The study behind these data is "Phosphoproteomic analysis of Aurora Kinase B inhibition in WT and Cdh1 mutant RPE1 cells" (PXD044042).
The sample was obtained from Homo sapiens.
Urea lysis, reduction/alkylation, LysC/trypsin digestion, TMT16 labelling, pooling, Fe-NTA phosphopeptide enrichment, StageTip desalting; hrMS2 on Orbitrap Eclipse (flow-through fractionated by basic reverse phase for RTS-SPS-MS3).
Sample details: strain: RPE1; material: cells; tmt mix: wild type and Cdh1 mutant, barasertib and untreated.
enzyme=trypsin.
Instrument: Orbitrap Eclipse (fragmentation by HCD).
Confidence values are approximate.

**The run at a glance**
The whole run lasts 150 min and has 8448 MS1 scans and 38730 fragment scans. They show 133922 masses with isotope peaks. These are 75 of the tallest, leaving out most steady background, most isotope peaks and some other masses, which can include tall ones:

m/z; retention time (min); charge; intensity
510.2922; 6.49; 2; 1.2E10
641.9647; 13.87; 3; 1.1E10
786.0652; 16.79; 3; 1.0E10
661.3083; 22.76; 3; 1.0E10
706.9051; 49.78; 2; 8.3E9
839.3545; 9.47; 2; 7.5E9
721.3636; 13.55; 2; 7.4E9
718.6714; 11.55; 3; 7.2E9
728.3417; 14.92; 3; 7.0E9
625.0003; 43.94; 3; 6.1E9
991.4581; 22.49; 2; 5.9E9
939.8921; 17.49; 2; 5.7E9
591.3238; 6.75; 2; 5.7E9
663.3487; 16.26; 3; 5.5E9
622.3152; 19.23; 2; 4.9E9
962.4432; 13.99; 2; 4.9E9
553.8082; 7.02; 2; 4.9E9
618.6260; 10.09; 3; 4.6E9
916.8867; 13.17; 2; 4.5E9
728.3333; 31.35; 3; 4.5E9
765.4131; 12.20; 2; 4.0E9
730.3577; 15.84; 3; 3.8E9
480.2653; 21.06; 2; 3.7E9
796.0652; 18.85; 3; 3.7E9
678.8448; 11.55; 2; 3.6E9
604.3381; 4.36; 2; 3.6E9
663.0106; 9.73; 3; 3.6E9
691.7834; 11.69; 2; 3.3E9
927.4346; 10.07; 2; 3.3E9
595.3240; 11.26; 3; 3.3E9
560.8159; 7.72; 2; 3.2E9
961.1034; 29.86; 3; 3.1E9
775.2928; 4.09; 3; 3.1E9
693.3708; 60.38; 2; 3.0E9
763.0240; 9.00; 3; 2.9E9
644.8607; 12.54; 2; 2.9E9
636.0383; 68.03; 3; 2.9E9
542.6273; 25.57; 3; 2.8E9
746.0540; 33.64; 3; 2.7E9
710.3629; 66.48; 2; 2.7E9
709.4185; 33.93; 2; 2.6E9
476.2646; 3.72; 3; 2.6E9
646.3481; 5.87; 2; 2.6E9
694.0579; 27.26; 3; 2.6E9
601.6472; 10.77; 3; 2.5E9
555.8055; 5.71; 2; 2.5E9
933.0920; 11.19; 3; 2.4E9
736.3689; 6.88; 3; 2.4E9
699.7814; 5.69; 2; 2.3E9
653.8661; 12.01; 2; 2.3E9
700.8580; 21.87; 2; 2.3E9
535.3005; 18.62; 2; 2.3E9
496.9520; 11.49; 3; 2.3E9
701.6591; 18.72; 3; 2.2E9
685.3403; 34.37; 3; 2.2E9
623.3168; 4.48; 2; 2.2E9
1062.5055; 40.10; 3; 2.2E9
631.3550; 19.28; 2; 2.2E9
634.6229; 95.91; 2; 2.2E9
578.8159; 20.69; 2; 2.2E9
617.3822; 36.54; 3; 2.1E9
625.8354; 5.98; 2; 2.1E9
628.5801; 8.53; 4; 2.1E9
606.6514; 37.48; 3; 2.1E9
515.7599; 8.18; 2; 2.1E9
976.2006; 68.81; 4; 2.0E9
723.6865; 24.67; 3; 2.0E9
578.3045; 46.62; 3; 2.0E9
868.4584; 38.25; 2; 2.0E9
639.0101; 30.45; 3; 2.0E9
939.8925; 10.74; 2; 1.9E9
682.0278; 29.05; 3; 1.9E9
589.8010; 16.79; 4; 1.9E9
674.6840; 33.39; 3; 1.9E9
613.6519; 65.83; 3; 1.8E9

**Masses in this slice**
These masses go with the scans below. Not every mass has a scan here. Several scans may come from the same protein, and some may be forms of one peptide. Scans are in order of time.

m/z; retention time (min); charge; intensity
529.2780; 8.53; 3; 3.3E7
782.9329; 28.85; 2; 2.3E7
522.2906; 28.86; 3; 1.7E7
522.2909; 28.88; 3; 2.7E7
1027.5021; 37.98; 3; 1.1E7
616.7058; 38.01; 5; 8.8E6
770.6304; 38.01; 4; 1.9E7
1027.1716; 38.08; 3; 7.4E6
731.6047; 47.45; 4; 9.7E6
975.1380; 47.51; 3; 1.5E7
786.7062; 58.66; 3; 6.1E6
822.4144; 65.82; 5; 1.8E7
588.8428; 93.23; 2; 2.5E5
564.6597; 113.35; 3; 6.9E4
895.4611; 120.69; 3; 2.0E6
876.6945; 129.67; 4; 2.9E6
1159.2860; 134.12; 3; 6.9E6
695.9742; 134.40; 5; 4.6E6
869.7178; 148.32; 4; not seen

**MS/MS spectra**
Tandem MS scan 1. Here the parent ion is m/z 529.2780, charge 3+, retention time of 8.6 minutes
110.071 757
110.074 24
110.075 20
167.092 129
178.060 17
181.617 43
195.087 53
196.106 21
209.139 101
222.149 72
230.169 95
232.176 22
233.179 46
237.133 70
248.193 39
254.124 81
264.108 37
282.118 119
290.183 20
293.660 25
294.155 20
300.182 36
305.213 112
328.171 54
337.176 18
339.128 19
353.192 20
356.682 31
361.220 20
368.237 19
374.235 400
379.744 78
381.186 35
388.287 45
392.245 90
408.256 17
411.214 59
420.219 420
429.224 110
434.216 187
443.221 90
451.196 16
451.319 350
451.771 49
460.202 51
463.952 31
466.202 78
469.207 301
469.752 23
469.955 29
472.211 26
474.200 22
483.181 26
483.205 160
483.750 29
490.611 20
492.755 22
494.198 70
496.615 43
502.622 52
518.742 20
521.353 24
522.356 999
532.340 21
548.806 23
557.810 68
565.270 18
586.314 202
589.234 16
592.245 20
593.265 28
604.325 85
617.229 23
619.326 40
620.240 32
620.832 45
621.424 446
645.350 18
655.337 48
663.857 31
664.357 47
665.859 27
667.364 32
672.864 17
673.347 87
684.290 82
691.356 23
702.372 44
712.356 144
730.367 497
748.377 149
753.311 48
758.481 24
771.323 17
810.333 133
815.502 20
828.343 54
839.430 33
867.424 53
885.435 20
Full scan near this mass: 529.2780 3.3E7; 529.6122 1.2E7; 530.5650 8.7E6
Peak identities: y(1) +K[TMTpro] (451.319), y(2) +A (522.356), y(3) +V (621.424), y(4) +H (758.481), y(4)(2+) (379.744), y(5) +G (815.502), y(5)(2+) (408.256), y(6)(2+) +S (451.771), y(8)(2+) +PD (557.810), b(1) +[TMTpro]-S[Phospho] (472.211), b(3) +PD (684.290), b(4) +S (771.323), b(5) +G (828.343), b(6)(2+) +H (483.205), y(8)-H2O(2+) (548.806), b(3)-H3PO4 (586.314), b(4)-H3PO4 (673.347), b(4)-H2O (753.311), b(5)-H3PO4 (730.367), b(5)-H2O (810.333), b(6)-H3PO4 (867.424), b(6)-H3PO4(2+) (434.216), b(6)-H2O(2+) (474.200), b(7)-H3PO4(2+) (483.750), prec-H3PO4(3+) (496.615), internal GH-CO (167.092), internal GH (195.087), internal HV-CO (209.139), internal HV (237.133), internal SGH-H2O (264.108), internal SGH (282.118), internal GHV (294.155), internal SGHV (381.186), internal PDSGH (494.198), internal PDSGHV (593.265), imm. H (110.071), whole tag (305.213)
Ranking:
#1 [TMTpro]-S[Phospho]PDSGHVAK[TMTpro] (confidence 0.99)
Source protein: Axin-1 (AXIN1, O15169)

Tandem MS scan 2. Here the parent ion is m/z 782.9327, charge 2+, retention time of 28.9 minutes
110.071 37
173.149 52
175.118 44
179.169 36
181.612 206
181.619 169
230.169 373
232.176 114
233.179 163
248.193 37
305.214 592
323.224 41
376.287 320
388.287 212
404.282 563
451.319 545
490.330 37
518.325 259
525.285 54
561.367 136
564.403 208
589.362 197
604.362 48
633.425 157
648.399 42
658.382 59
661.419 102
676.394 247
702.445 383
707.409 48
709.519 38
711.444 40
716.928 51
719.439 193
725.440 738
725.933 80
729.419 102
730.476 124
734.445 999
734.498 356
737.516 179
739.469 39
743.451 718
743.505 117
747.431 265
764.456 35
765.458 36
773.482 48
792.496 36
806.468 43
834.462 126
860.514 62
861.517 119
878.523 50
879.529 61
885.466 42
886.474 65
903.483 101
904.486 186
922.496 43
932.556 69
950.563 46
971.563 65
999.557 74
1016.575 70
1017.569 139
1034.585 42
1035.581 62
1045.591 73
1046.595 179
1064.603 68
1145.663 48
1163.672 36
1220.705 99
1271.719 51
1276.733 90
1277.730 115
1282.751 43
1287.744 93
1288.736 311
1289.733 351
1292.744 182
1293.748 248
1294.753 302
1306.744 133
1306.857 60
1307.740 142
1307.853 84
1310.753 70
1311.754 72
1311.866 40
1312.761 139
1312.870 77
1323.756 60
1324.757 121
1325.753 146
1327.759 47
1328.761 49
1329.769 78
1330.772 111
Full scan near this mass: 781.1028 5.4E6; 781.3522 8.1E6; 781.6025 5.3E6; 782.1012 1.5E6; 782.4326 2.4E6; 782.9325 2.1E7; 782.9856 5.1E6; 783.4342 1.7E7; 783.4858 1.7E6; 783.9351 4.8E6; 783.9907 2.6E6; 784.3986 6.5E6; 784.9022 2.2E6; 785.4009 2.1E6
Peak identities: y(1) +K[TMTpro] (451.319), y(2) +L (564.403), b(1) +[TMTpro]-V (404.282), b(2) +N (518.325), b(3) +A (589.362), b(4) +S (676.394), b(5) +A (747.431), b(6) +S (834.462), y(3)-H3PO4 (633.425), y(6)-H3PO4 (878.523), b(4)-H2O (658.382), b(5)-H2O (729.419), b(7)-H3PO4 (903.483), b(8)-H3PO4 (1016.575), a(1) (376.287), a(2) (490.330), a(3) (561.367), a(4) (648.399), a(5) (719.439), a(6) (806.468), whole tag (305.214)
Ranking:
#1 [TMTpro]-VNASASS[Phospho]LK[TMTpro] (confidence 0.99)
Source protein: Fascin (FSCN1, Q16658)

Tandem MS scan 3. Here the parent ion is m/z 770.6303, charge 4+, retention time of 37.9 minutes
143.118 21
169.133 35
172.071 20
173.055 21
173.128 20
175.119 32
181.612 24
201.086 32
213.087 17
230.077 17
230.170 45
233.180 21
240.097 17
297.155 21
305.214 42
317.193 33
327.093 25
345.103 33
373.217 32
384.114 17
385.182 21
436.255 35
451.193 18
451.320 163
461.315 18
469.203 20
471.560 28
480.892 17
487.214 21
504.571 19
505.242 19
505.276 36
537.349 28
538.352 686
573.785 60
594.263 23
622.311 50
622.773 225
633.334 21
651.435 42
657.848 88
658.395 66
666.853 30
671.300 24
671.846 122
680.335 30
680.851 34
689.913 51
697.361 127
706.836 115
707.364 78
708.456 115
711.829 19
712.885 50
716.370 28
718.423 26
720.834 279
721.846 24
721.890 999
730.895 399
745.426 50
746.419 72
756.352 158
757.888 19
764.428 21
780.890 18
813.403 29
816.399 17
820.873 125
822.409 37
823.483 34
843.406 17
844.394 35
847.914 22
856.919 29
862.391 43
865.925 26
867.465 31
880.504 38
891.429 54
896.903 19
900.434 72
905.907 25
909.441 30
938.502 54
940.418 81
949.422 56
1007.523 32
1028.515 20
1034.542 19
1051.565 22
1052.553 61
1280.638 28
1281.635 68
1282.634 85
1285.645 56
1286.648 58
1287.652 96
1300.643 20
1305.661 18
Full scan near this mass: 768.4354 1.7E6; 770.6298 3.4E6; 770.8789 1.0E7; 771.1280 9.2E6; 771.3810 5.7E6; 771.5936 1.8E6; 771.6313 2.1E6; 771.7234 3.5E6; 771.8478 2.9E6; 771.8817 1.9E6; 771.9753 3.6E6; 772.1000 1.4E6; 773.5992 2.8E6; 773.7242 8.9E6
Peak identities: y(1) +K[TMTpro] (451.320), y(2) +S (538.352), y(3) +I (651.435), y(4) +G (708.456), y(5) +D (823.483), y(6) +G (880.504), y(8) +GN (1051.565), b(1) +[TMTpro]-R (461.315), b(4) +QSS[Phospho] (843.406), b(7)(2+) +PSC[Carbamidomethyl] (594.263), b(8)(2+) +G (622.773), b(9)(2+) +P (671.300), b(10)(2+) +V (720.834), b(11)(2+) +A (756.352), b(12)(2+) +E (820.873), y(8)-NH3 (1034.542), b(3)-H2O (658.395), b(4)-H3PO4 (745.426), b(4)-H3PO4(2+) (373.217), b(6)-H2O(2+) (505.242), b(8)-H3PO4(2+) (573.785), b(9)-H3PO4(2+) (622.311), b(10)-H3PO4(2+) (671.846), b(10)-H2O(2+) (711.829), b(11)-H3PO4(2+) (707.364), b(13)-H3PO4(2+) (822.409), b(13)-H2O(2+) (862.391), b(14)-H3PO4(2+) (865.925), b(14)-H2O(2+) (905.907), b(15)-H3PO4(2+) (909.441), b(15)-H2O(2+) (949.422), internal GN (172.071), internal GD (173.055), internal AE (201.086), internal GDG (230.077), whole tag (305.214)
Ranking:
#1 [TMTpro]-RQSS[Phospho]PSC[Carbamidomethyl]GPVAETSSIGNGDGISK[TMTpro] (confidence 0.65)
#2 [TMTpro]-RQS[Phospho]SPSC[Carbamidomethyl]GPVAETSSIGNGDGISK[TMTpro] (confidence 0.30)
Source protein: Mitogen-activated protein kinase kinase kinase kinase 5 (MAP4K5, Q9Y4K4)

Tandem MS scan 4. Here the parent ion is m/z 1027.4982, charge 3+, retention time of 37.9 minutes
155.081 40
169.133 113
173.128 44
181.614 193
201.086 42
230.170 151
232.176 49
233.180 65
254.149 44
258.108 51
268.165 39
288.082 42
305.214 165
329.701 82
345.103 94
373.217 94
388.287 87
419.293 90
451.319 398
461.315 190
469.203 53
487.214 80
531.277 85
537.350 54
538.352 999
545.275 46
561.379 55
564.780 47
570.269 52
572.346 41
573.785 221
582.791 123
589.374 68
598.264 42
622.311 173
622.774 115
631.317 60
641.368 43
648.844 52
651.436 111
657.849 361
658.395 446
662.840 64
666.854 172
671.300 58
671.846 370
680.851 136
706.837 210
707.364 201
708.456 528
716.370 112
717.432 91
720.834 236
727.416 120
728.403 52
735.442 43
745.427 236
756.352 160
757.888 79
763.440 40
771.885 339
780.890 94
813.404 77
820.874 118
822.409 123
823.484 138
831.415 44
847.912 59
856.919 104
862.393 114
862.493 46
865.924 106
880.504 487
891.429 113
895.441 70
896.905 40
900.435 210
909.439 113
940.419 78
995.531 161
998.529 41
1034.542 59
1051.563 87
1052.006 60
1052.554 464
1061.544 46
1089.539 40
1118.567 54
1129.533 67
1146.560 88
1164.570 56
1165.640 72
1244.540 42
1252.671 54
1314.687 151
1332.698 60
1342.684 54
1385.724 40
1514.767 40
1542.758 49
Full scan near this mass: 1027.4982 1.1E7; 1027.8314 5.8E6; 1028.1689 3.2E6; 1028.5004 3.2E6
Peak identities: y(1) +K[TMTpro] (451.319), y(2) +S (538.352), y(3) +I (651.436), y(4) +G (708.456), y(5) +D (823.484), y(6) +G (880.504), y(8) +GN (1051.563), b(1) +[TMTpro]-R (461.315), b(2) +Q (589.374), b(8) (1244.540), b(8)(2+) (622.774), b(9)(2+) +P (671.300), b(10)(2+) +V (720.834), b(11)(2+) +A (756.352), b(12)(2+) +E (820.874), y(6)-H2O (862.493), y(8)-NH3 (1034.542), b(2)-NH3 (572.346), b(3)-H3PO4 (658.395), b(3)-H3PO4(2+) (329.701), b(4)-H3PO4 (745.427), b(4)-H3PO4(2+) (373.217), b(7)-H3PO4 (1089.539), b(7)-H3PO4(2+) (545.275), b(8)-H3PO4 (1146.560), b(8)-H3PO4(2+) (573.785), b(9)-H3PO4(2+) (622.311), b(10)-H3PO4 (1342.684), b(10)-H3PO4(2+) (671.846), b(11)-H3PO4(2+) (707.364), b(12)-H3PO4 (1542.758), b(12)-H3PO4(2+) (771.885), b(13)-H3PO4(2+) (822.409), b(13)-H2O(2+) (862.393), b(14)-H3PO4(2+) (865.924), b(15)-H3PO4(2+) (909.439), a(2) (561.379), internal GP (155.081), internal AE (201.086), internal GPV (254.149), internal PVA (268.165), internal PSC[Carbamidomethyl]GPV (598.264), whole tag (305.214)
Ranking:
#1 [TMTpro]-RQS[Phospho]SPSC[Carbamidomethyl]GPVAETSSIGNGDGISK[TMTpro] via the M+1 peak (confidence 0.60)
#2 [TMTpro]-RQSS[Phospho]PSC[Carbamidomethyl]GPVAETSSIGNGDGISK[TMTpro] via the M+1 peak (confidence 0.20)
#3 [TMTpro]-RQSSPSC[Carbamidomethyl]GPVAETS[Phospho]SIGN[Deamidated]GDGISK[TMTpro] (confidence 0.10)
Source protein: Mitogen-activated protein kinase kinase kinase kinase 5 (MAP4K5, Q9Y4K4)

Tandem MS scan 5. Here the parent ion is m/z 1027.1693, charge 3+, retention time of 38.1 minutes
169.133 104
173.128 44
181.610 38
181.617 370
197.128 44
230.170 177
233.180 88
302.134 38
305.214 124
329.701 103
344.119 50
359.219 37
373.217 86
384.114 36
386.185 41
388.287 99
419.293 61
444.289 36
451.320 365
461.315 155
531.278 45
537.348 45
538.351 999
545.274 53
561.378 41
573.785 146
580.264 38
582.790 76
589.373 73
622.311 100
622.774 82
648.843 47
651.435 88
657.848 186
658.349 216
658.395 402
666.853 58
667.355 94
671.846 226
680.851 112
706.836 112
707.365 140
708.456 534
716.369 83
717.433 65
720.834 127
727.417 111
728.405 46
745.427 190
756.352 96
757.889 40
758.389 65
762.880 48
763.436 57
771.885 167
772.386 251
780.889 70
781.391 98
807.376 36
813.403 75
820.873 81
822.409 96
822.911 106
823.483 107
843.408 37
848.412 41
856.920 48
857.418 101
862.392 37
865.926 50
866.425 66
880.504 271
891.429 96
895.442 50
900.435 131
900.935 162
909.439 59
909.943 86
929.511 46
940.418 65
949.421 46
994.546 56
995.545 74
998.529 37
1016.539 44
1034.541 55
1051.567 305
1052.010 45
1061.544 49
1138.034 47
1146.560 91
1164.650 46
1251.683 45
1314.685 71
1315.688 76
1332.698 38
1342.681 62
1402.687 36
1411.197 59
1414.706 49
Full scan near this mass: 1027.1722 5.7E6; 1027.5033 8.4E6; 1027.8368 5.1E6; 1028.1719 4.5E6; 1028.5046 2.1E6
Peak identities: y(1) +K[TMTpro] (451.320), y(2) +S (538.351), y(3) +I (651.435), y(4) +G (708.456), y(5) +D (823.483), y(6) +G (880.504), y(7) +N (994.546), y(8) +G (1051.567), y(9) +I (1164.650), y(10) +S (1251.683), b(1) +[TMTpro]-R (461.315), b(2) +Q (589.373), b(4) +S[Phospho]S (843.408), b(8)(2+) (622.774), b(10)(2+) +PV (720.834), b(11)(2+) +A (756.352), b(12)(2+) +E (820.873), y(8)-NH3 (1034.541), b(3)-H3PO4 (658.395), b(3)-H3PO4(2+) (329.701), b(4)-H3PO4 (745.427), b(4)-H3PO4(2+) (373.217), b(6)-H3PO4 (929.511), b(7)-H3PO4(2+) (545.274), b(8)-H3PO4 (1146.560), b(8)-H3PO4(2+) (573.785), b(9)-H3PO4(2+) (622.311), b(10)-H3PO4 (1342.681), b(10)-H3PO4(2+) (671.846), b(11)-H3PO4(2+) (707.365), b(12)-H3PO4(2+) (771.885), b(13)-H3PO4(2+) (822.409), b(13)-H2O(2+) (862.392), b(14)-H3PO4(2+) (865.926), b(15)-H3PO4(2+) (909.439), b(15)-H2O(2+) (949.421), a(2) (561.378), internal PV-CO (169.133), internal PV (197.128), internal AET (302.134), internal GNGD (344.119), whole tag (305.214), b(12)-H3PO4(2+) 13C (772.386), b(13)-H3PO4(2+) 13C (822.911), b(14)-H3PO4(2+) 13C (866.425), b(15)-H3PO4(2+) 13C (909.943)
Ranking:
#1 [TMTpro]-RQS[Phospho]SPSC[Carbamidomethyl]GPVAETSSIGNGDGISK[TMTpro] (confidence 0.80)
#2 [TMTpro]-RQSS[Phospho]PSC[Carbamidomethyl]GPVAETSSIGNGDGISK[TMTpro] (confidence 0.15)
Source protein: Mitogen-activated protein kinase kinase kinase kinase 5 (MAP4K5, Q9Y4K4)

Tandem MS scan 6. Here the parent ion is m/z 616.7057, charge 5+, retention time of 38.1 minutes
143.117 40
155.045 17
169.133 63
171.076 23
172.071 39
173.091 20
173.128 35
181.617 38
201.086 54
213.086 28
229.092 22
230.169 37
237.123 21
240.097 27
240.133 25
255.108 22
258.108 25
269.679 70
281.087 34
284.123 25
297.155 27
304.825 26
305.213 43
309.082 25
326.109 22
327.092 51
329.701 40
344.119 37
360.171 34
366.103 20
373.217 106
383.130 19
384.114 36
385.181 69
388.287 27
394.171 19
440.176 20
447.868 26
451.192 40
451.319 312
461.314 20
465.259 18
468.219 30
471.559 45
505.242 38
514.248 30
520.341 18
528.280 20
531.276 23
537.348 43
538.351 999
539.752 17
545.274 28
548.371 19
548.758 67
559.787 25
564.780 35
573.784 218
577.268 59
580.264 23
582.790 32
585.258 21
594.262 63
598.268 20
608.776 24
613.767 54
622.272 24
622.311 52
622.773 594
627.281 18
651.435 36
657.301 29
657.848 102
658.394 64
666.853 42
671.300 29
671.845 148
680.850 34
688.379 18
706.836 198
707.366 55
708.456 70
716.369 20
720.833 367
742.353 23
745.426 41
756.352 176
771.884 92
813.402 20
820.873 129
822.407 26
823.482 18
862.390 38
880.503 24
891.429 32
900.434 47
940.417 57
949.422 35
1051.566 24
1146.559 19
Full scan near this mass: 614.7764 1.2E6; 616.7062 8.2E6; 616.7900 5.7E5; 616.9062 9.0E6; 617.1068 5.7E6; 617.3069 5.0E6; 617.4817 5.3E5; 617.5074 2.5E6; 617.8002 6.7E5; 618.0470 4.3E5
Peak identities: y(1) +K[TMTpro] (451.319), y(2) +S (538.351), y(2)(2+) (269.679), y(3) +I (651.435), y(4) +G (708.456), y(5) +D (823.482), y(6) +G (880.503), y(8) +GN (1051.566), b(1) +[TMTpro]-R (461.314), b(6)(2+) (514.248), b(7)(2+) +C[Carbamidomethyl] (594.262), b(8)(2+) +G (622.773), b(9)(2+) +P (671.300), b(10)(2+) +V (720.833), b(11)(2+) +A (756.352), b(12)(2+) +E (820.873), y(2)-H2O (520.341), b(3)-H3PO4 (658.394), b(3)-H3PO4(2+) (329.701), b(4)-H3PO4 (745.426), b(4)-H3PO4(2+) (373.217), b(6)-H3PO4(2+) (465.259), b(6)-H2O(2+) (505.242), b(7)-H3PO4(2+) (545.274), b(7)-H2O(2+) (585.258), b(8)-H3PO4 (1146.559), b(8)-H3PO4(2+) (573.784), b(8)-H2O(2+) (613.767), b(9)-H3PO4(2+) (622.311), b(10)-H3PO4(2+) (671.845), b(11)-H3PO4(2+) (707.366), b(12)-H3PO4(2+) (771.884), b(13)-H3PO4(2+) (822.407), b(13)-H2O(2+) (862.390), b(15)-H2O(2+) (949.422), internal GN (172.071), internal AE-CO (173.091), internal AE (201.086), internal GNG (229.092), internal GNGD (344.119), internal PSC[Carbamidomethyl]GPV (598.268), whole tag (305.213)
Ranking:
#1 [TMTpro]-RQS[Phospho]SPSC[Carbamidomethyl]GPVAETSSIGNGDGISK[TMTpro] (confidence 0.70)
#2 [TMTpro]-RQSS[Phospho]PSC[Carbamidomethyl]GPVAETSSIGNGDGISK[TMTpro] (confidence 0.30)
Source protein: Mitogen-activated protein kinase kinase kinase kinase 5 (MAP4K5, Q9Y4K4)

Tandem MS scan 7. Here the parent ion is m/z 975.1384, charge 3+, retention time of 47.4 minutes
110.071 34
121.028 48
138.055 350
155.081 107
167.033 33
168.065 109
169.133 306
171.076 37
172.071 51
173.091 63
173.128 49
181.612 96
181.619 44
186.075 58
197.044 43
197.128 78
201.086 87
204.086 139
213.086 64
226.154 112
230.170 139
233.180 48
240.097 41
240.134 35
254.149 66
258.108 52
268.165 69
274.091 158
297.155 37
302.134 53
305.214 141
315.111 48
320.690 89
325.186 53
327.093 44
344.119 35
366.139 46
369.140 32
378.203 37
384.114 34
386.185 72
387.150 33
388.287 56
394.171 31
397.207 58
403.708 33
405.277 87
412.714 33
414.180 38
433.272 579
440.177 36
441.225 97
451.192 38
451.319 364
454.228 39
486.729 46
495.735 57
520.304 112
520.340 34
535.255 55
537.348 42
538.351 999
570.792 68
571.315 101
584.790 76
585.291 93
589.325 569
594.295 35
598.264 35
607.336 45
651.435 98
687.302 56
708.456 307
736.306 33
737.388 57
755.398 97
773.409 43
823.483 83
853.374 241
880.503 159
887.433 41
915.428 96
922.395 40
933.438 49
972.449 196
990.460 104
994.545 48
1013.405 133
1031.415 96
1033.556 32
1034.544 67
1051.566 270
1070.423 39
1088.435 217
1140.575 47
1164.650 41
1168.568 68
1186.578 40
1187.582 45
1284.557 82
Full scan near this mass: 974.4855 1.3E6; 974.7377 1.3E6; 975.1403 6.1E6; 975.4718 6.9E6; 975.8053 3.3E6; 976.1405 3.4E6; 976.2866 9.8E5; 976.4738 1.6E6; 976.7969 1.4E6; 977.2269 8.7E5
Peak identities: y(1) +K[TMTpro] (451.319), y(2) +S (538.351), y(3) +I (651.435), y(4) +G (708.456), y(5) +D (823.483), y(6) +G (880.503), y(7) +N (994.545), y(8) +G (1051.566), y(9) +I (1164.650), b(1) +[TMTpro]-Q (433.272), b(2) +S (520.304), b(3) +S[Phospho] (687.302), b(6) +PSC[Carbamidomethyl] (1031.415), b(7) +G (1088.435), b(9) +PV (1284.557), y(2)-H2O (520.340), y(8)-H2O (1033.556), y(8)-NH3 (1034.544), b(3)-H3PO4 (589.325), b(5)-H3PO4 (773.409), b(5)-H2O (853.374), b(6)-H3PO4 (933.438), b(6)-H2O (1013.405), b(7)-H3PO4 (990.460), b(7)-H2O (1070.423), b(9)-H3PO4 (1186.578), a(1) (405.277), internal GP (155.081), internal PV-CO (169.133), internal GN (172.071), internal AE-CO (173.091), internal PV (197.128), internal AE (201.086), internal GPV (254.149), internal PVA (268.165), internal AET (302.134), internal C[Carbamidomethyl]GP (315.111), internal GPVA (325.186), internal GNGD (344.119), internal PVAE (397.207), internal C[Carbamidomethyl]GPV (414.180), internal PSC[Carbamidomethyl]GPV (598.264), whole tag (305.214), b(9)-H3PO4 13C (1187.582)
Ranking:
#1 [TMTpro]-QSS[Phospho]PSC[Carbamidomethyl]GPVAETSSIGNGDGISK[TMTpro] (confidence 0.98)
Source protein: Mitogen-activated protein kinase kinase kinase kinase 5 (MAP4K5, Q9Y4K4)

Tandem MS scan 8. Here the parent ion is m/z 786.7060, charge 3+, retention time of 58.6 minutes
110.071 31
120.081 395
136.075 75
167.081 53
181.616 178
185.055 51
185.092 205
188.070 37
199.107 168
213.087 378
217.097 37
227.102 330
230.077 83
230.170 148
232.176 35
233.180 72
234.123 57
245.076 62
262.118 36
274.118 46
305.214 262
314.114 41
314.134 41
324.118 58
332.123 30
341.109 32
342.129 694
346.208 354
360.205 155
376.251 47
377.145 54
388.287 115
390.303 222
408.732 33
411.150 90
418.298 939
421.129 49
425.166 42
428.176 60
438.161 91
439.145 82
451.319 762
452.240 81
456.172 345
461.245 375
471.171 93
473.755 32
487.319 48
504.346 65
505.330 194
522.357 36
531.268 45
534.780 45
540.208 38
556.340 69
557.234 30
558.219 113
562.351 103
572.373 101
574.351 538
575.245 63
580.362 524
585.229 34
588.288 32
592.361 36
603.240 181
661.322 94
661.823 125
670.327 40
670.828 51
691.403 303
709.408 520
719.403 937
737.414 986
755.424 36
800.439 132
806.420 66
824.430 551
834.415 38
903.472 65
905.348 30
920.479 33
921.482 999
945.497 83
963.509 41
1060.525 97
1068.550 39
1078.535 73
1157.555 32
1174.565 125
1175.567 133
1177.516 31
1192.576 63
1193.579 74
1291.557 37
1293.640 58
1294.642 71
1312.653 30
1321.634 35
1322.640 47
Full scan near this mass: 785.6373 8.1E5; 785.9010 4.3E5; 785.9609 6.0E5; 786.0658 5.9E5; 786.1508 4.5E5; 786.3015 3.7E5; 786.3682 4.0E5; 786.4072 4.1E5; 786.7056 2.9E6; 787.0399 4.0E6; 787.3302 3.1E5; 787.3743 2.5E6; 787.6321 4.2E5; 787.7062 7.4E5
Peak identities: y(1) +K[TMTpro] (451.319), y(2) +E (580.362), y(3) +E (709.408), y(4) +D (824.430), y(5) +P (921.482), y(5)(2+) (461.245), y(6) +F (1068.550), y(6)(2+) (534.780), b(1) +[TMTpro]-I (418.298), b(2) +S (505.330), y(2)-H2O (562.351), y(4)-H2O (806.420), y(5)-H2O (903.472), y(5)-H2O(2+) (452.240), b(2)-H2O (487.319), b(3)-H3PO4 (574.351), b(4)-H3PO4 (737.414), b(6)-H3PO4 (963.509), b(7)-H3PO4 (1078.535), b(8)-H3PO4 (1192.576), a(1) (390.303), internal PD-CO (185.092), internal PE-CO (199.107), internal PD (213.087), internal PE (227.102), internal DN (230.077), internal NF-CO (234.123), internal ED (245.076), internal NF (262.118), internal PED-H2O (324.118), internal PED (342.129), internal DNF (377.145), internal PEDN (456.172), internal PDEE (471.171), internal PEDNF (603.240), imm. F (120.081), imm. Y (136.075), whole tag (305.214), b(8)-H3PO4 13C (1193.579)
Ranking:
#1 [TMTpro]-ISS[Phospho]YPEDNFPDEEK[TMTpro] (confidence 0.98)
Source protein: Mitogen-activated protein kinase kinase kinase kinase 5 (MAP4K5, Q9Y4K4)

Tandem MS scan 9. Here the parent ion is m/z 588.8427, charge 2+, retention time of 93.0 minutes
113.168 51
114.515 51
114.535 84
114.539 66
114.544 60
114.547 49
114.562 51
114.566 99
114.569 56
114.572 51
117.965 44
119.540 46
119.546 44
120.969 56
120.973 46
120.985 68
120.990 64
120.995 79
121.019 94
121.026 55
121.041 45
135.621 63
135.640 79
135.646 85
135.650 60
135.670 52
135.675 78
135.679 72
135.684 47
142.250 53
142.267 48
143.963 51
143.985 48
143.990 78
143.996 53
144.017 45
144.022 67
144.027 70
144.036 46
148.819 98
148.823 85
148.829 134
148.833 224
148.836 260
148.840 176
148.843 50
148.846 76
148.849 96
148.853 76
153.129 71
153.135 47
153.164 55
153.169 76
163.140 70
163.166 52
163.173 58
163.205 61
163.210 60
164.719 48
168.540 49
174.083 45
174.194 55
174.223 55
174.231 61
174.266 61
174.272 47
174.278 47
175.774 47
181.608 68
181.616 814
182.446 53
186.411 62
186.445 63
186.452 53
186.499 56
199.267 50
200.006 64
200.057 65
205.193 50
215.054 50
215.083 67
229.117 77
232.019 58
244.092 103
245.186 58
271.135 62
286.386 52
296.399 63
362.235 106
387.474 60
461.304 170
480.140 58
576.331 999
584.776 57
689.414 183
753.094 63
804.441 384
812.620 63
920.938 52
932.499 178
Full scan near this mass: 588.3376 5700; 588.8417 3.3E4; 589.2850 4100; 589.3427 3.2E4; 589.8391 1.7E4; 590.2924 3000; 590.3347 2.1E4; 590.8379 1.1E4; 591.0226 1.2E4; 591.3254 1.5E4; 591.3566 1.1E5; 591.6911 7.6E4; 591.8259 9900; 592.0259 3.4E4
Peak identities: y(2) +LL (245.186), b(1) +[TMTpro]-G (362.235), b(2) +V (461.304), b(3) +D (576.331), b(4) +L (689.414), b(5) +D (804.441), b(6) +Q (932.499)
Ranking:
#1 [TMTpro]-GVDLDQLL (confidence 0.95)
Source protein: Small ribosomal subunit protein uS19 (RPS15, P62841)

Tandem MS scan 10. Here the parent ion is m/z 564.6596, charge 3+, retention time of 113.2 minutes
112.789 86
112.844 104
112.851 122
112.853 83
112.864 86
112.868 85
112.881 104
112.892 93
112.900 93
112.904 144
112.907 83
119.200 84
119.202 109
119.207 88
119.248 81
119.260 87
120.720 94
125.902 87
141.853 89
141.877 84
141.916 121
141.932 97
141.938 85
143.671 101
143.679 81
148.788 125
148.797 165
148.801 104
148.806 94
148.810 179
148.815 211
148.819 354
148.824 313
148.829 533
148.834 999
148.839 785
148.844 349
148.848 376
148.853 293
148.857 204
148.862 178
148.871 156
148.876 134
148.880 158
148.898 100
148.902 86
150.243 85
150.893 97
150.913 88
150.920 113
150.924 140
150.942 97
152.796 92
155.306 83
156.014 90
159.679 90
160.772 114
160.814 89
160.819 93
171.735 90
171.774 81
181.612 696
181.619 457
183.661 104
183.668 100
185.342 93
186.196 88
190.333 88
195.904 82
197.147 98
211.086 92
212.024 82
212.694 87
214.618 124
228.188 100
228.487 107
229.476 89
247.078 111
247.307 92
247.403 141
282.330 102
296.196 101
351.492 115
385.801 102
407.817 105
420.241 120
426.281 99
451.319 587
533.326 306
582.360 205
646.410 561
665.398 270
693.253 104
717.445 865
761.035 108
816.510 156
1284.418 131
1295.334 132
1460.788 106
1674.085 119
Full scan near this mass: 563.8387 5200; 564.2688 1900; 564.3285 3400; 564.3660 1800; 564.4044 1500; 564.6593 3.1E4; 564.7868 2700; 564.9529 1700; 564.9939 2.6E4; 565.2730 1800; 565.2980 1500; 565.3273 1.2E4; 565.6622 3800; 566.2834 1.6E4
Peak identities: y(1) +K[TMTpro] (451.319), y(2) +M (582.360), b(1) +[TMTpro]-D (420.241), b(2) +I (533.326), b(3) +L (646.410), b(4) +A (717.445), b(5) +V (816.510), y(3)-H3PO4 (665.398)
Ranking:
#1 [TMTpro]-DILAVLT[Phospho]MK[TMTpro] (confidence 0.99)
Source protein: Heat shock 70 kDa protein 14 (HSPA14, Q0VDF9)

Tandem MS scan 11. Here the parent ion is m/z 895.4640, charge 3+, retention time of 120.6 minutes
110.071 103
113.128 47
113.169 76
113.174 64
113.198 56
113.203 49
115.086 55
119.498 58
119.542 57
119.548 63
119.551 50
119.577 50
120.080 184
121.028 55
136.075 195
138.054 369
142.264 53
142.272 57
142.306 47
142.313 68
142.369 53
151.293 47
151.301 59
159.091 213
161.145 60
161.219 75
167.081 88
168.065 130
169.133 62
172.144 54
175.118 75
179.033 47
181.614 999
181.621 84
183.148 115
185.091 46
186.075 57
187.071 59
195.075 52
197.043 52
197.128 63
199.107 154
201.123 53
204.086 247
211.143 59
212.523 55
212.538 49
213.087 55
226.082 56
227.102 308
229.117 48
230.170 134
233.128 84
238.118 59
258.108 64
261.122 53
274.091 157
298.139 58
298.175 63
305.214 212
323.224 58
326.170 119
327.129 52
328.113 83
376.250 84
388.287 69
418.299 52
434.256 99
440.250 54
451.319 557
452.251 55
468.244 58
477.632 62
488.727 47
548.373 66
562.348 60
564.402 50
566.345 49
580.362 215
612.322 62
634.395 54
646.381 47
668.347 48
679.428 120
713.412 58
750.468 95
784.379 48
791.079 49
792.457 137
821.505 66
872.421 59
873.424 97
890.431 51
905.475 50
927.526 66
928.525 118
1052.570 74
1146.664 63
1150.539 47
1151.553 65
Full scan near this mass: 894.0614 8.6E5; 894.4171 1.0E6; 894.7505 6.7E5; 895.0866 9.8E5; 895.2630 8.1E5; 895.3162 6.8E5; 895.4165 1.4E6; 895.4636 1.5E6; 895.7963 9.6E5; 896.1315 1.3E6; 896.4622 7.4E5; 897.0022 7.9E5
Peak identities: y(1) +K[TMTpro] (451.319), y(2) +E (580.362), y(3) +V (679.428), y(4) +A (750.468), y(5) +A (821.505), y(8) +PEV (1146.664), b(5) (890.431), b(7) +PY (1150.539), y(2)-H2O (562.348), b(5)-H3PO4 (792.457), b(5)-H2O (872.421), b(7)-H3PO4 (1052.570), internal APE (298.139), internal PEV (326.170), internal PEVAA (468.244), imm. F (120.080), imm. Y (136.075), imm. W (159.091), whole tag (305.214)
Ranking:
#1 [TMTpro]-SFIGT[Phospho]PYWMAPEVAAVEK[TMTpro] (confidence 0.65)
#2 [TMTpro]-S[Phospho]FIGTPYWMAPEVAAVEK[TMTpro] (confidence 0.25)
Source protein: Mitogen-activated protein kinase kinase kinase kinase 5 (MAP4K5, Q9Y4K4)

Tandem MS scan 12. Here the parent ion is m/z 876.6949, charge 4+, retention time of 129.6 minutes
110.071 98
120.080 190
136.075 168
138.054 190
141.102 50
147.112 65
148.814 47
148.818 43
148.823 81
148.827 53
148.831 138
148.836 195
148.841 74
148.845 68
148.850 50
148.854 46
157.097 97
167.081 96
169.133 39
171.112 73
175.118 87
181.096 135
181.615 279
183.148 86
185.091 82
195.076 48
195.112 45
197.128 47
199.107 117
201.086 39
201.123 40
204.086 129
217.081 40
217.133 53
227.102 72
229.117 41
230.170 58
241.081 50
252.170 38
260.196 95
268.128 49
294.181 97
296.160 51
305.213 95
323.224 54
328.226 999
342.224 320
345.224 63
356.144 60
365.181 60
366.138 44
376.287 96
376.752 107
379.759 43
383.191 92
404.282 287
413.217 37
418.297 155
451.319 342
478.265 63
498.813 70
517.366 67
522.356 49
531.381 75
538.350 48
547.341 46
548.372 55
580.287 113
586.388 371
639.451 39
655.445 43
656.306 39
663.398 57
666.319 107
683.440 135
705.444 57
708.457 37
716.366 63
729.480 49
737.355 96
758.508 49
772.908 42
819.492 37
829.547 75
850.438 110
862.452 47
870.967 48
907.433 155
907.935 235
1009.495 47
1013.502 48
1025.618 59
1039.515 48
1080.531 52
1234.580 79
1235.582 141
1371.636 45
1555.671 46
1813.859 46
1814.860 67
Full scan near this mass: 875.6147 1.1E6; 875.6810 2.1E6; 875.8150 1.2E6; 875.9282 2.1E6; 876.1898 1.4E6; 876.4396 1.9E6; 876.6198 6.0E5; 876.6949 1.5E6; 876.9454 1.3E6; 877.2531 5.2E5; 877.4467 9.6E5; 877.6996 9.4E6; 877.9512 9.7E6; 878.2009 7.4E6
Peak identities: y(1) +R (175.118), y(5) (666.319), y(6) +A (737.355), y(7) +L (850.438), y(8) +Y (1013.502), y(22)(2+) (1234.580), b(1) +[TMTpro]-V (404.282), b(2) +L (517.366), b(4) +ST (705.444), b(5) +N (819.492), b(3)-H2O (586.388), b(18)-H2O(2+) (1080.531), a(1) (376.287), imm. H (110.071), imm. F (120.080), imm. Y (136.075), whole tag (305.213)
Ranking:
#1 [TMTpro]-VLSTNTDDNIGGAHFTETLAQYLASEFQR via the M+1 peak (confidence 0.85)
Source protein: Heat shock 70 kDa protein 14 (HSPA14, Q0VDF9)

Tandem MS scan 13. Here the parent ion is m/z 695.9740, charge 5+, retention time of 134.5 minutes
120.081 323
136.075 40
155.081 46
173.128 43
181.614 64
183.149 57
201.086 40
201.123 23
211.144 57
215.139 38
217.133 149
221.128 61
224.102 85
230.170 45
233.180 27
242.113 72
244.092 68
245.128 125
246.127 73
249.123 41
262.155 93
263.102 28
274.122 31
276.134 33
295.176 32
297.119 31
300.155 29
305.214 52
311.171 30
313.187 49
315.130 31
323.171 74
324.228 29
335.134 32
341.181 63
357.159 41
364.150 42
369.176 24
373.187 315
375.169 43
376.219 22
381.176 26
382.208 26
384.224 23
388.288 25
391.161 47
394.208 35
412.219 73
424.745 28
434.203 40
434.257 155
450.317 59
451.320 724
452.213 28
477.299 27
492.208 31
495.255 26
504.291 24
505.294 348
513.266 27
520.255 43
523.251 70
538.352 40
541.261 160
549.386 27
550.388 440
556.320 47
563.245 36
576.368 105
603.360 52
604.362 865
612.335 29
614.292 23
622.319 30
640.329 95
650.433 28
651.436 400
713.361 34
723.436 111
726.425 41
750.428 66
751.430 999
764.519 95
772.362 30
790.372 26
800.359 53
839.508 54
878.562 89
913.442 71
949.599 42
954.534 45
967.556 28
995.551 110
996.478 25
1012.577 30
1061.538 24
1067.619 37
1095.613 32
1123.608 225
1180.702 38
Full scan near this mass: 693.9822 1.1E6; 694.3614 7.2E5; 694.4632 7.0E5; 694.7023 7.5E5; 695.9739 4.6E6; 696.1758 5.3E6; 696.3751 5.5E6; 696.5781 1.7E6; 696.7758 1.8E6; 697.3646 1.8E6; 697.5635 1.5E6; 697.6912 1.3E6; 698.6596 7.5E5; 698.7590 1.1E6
Peak identities: y(1) +K[TMTpro] (451.320), y(2) +V (550.388), y(3) +T (651.436), y(4) +L (764.519), y(5) +N (878.562), y(6) +A (949.599), b(1) +[TMTpro]-E (434.257), b(2) +A (505.294), b(3) +V (604.362), b(4) +F (751.430), b(6) +PF (995.551), b(7) +Q (1123.608), a(2) (477.299), a(3) (576.368), a(4) (723.436), a(6) (967.556), a(7) (1095.613), internal PG (155.081), internal TV-CO (173.128), internal AE (201.086), internal TV (201.123), internal IT (215.139), internal FP-CO (217.133), internal TF-CO (221.128), internal PGS-H2O (224.102), internal PGS (242.113), internal DQ (244.092), internal FP (245.128), internal C[Carbamidomethyl]I-CO (246.127), internal TF (249.123), internal FD (263.102), internal C[Carbamidomethyl]I (274.122), internal FQ (276.134), internal VAE (300.155), internal DQA (315.130), internal PGSV (341.181), internal C[Carbamidomethyl]IT-H2O (357.159), internal TFD (364.150), internal PFQ (373.187), internal C[Carbamidomethyl]IT (375.169), internal FDQ (391.161), internal PGSVA (412.219), internal TFDQ (492.208), internal FPFQ (520.255), internal PGSVAE (541.261), internal PFQPGS (614.292), imm. F (120.081), whole tag (305.214)
Ranking:
#1 [TMTpro]-EAVFPFQPGSVAEVC[Carbamidomethyl]ITFDQANLTVK[TMTpro] (confidence 0.90)
Source protein: Galectin-1 (LGALS1, P09382)

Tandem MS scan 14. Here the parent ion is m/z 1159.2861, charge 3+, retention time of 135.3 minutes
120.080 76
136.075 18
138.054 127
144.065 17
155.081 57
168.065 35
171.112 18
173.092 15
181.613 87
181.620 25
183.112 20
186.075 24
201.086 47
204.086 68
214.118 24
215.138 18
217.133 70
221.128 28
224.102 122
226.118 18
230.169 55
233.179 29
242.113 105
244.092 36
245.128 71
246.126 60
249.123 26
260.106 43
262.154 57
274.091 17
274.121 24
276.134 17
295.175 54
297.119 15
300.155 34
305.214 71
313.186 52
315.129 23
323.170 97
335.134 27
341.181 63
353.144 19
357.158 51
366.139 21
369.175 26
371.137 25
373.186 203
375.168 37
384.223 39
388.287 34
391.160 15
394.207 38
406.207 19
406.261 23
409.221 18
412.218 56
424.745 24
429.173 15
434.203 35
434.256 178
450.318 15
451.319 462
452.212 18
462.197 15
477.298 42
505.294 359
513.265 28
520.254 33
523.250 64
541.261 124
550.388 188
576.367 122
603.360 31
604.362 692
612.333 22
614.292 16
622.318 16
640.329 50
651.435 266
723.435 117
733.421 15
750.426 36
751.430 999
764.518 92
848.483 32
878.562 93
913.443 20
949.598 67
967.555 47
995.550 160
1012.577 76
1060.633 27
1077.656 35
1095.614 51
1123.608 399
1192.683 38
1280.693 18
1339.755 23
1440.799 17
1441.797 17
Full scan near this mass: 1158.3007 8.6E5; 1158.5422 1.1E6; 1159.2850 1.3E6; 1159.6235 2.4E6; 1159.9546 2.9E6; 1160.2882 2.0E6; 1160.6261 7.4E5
Same neutral mass as scan 13, in a different charge state. Recurring here: scan 13's b(6), b(7), y(1), y(2), y(3), y(4), y(5) and y(6).
Peak identities: y(1) +K[TMTpro] (451.319), y(2) +V (550.388), y(3) +T (651.435), y(4) +L (764.518), y(5) +N (878.562), y(6) +A (949.598), y(7) +Q (1077.656), y(8) +D (1192.683), y(9) +F (1339.755), y(10) +T (1440.799), b(1) +[TMTpro]-E (434.256), b(2) +A (505.294), b(3) +V (604.362), b(4) +F (751.430), b(5) +P (848.483), b(6) +F (995.550), b(7) +Q (1123.608), y(7)-NH3 (1060.633), b(4)-H2O (733.421), a(1) (406.261), a(2) (477.298), a(3) (576.367), a(4) (723.435), a(6) (967.555), a(7) (1095.614), internal PG (155.081), internal AV (171.112), internal AE-CO (173.092), internal AE (201.086), internal IT (215.138), internal FP-CO (217.133), internal TF-CO (221.128), internal PGS-H2O (224.102), internal QP (226.118), internal PGS (242.113), internal DQ (244.092), internal FP (245.128), internal C[Carbamidomethyl]I-CO (246.126), internal TF (249.123), internal VC[Carbamidomethyl] (260.106), internal C[Carbamidomethyl]I (274.121), internal FQ (276.134), internal VAE (300.155), internal DQA (315.129), internal PGSV (341.181), internal C[Carbamidomethyl]IT-H2O (357.158), internal PFQ (373.186), internal C[Carbamidomethyl]IT (375.168), internal FDQ (391.160), internal PGSVA (412.218), internal DQAN (429.173), internal FDQA (462.197), internal FPFQ (520.254), internal PGSVAE (541.261), internal PFQPGS (614.292), imm. F (120.080), whole tag (305.214), y(10) 13C (1441.797)
Ranking:
#1 [TMTpro]-EAVFPFQPGSVAEVC[Carbamidomethyl]ITFDQANLTVK[TMTpro] (confidence 0.99)
Source protein: Galectin-1 (LGALS1, P09382)

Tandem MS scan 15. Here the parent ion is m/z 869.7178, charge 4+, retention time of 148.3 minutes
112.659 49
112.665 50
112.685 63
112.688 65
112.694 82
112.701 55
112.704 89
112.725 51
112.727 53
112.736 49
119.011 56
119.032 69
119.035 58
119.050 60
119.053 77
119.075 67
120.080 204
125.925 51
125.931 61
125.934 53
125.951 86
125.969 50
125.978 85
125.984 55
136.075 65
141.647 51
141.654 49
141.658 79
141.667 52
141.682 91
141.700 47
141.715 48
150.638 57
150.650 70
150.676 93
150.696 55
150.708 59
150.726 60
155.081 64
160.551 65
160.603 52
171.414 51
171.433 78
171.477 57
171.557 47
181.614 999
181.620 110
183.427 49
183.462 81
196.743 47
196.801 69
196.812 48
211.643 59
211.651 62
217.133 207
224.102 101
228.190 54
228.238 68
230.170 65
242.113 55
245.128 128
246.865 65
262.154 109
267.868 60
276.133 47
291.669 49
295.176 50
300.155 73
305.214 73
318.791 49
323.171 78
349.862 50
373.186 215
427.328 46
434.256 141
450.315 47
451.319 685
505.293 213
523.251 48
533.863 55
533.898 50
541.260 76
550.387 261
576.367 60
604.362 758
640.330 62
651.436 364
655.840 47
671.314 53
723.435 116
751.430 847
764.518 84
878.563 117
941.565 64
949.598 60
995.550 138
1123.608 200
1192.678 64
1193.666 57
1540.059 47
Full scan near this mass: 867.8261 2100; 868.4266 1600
Same neutral mass as scan 14, in a different charge state, but 13 min later. Shared peaks include that scan's b(7), y(1), y(2), y(3), y(4), y(5), y(6) and y(8).
Peak identities: y(1) +K[TMTpro] (451.319), y(2) +V (550.387), y(3) +T (651.436), y(4) +L (764.518), y(5) +N (878.563), y(6) +A (949.598), y(8) +DQ (1192.678), b(1) +[TMTpro]-E (434.256), b(2) +A (505.293), b(3) +V (604.362), b(4) +F (751.430), b(6) +PF (995.550), b(7) +Q (1123.608), a(3) (576.367), a(4) (723.435), internal PGS-H2O (224.102), internal PGS (242.113), internal VAE (300.155), internal PFQ (373.186), internal PGSVAE (541.260), imm. F (120.080), whole tag (305.214)
Ranking:
#1 [TMTpro]-EAVFPFQPGSVAEVC[Carbamidomethyl]ITFDQANLTVK[TMTpro] (confidence 0.99)
Source protein: Galectin-1 (LGALS1, P09382)

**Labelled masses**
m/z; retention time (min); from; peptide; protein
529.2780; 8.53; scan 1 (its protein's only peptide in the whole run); [TMTpro]-S[Phospho]PDSGHVAK[TMTpro]; AXIN1 (rests on one peptide)
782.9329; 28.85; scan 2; [TMTpro]-VNASASS[Phospho]LK[TMTpro]; FSCN1
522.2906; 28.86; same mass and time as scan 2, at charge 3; [TMTpro]-VNASASS[Phospho]LK[TMTpro]; FSCN1
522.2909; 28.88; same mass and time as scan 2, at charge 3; [TMTpro]-VNASASS[Phospho]LK[TMTpro]; FSCN1
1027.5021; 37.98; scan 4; [TMTpro]-RQS[Phospho]SPSC[Carbamidomethyl]GPVAETSSIGNGDGISK[TMTpro] via the M+1 peak (modification uncertain); MAP4K5
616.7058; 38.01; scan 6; [TMTpro]-RQS[Phospho]SPSC[Carbamidomethyl]GPVAETSSIGNGDGISK[TMTpro] (site uncertain); MAP4K5
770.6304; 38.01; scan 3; [TMTpro]-RQSS[Phospho]PSC[Carbamidomethyl]GPVAETSSIGNGDGISK[TMTpro] (site uncertain); MAP4K5
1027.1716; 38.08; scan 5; [TMTpro]-RQS[Phospho]SPSC[Carbamidomethyl]GPVAETSSIGNGDGISK[TMTpro] (site uncertain); MAP4K5
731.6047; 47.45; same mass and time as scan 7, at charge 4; [TMTpro]-QSS[Phospho]PSC[Carbamidomethyl]GPVAETSSIGNGDGISK[TMTpro]; MAP4K5
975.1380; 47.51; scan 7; [TMTpro]-QSS[Phospho]PSC[Carbamidomethyl]GPVAETSSIGNGDGISK[TMTpro]; MAP4K5
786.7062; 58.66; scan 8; [TMTpro]-ISS[Phospho]YPEDNFPDEEK[TMTpro]; MAP4K5
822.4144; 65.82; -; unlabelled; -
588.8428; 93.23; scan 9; [TMTpro]-GVDLDQLL; RPS15
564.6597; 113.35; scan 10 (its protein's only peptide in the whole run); [TMTpro]-DILAVLT[Phospho]MK[TMTpro]; HSPA14 (rests on one peptide)
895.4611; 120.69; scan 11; [TMTpro]-SFIGT[Phospho]PYWMAPEVAAVEK[TMTpro] (site uncertain); MAP4K5
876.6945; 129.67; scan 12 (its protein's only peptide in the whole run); [TMTpro]-VLSTNTDDNIGGAHFTETLAQYLASEFQR via the M+1 peak; HSPA14 (rests on one peptide)
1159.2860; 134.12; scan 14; [TMTpro]-EAVFPFQPGSVAEVC[Carbamidomethyl]ITFDQANLTVK[TMTpro]; LGALS1
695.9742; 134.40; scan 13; [TMTpro]-EAVFPFQPGSVAEVC[Carbamidomethyl]ITFDQANLTVK[TMTpro]; LGALS1
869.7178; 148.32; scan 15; [TMTpro]-EAVFPFQPGSVAEVC[Carbamidomethyl]ITFDQANLTVK[TMTpro]; LGALS1

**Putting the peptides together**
- Scans 3, 4, 5, 6, 7, 8 and 11: 4 peptides of Mitogen-activated protein kinase kinase kinase kinase 5 (MAP4K5, Q9Y4K4). These scans cover residues 174-191, 398-411 and 431-454 of its 846 residues.
- Scans 10 and 12: 2 peptides of Heat shock 70 kDa protein 14 (HSPA14, Q0VDF9). These scans cover residues 217-245 and 475-483 of its 509 residues.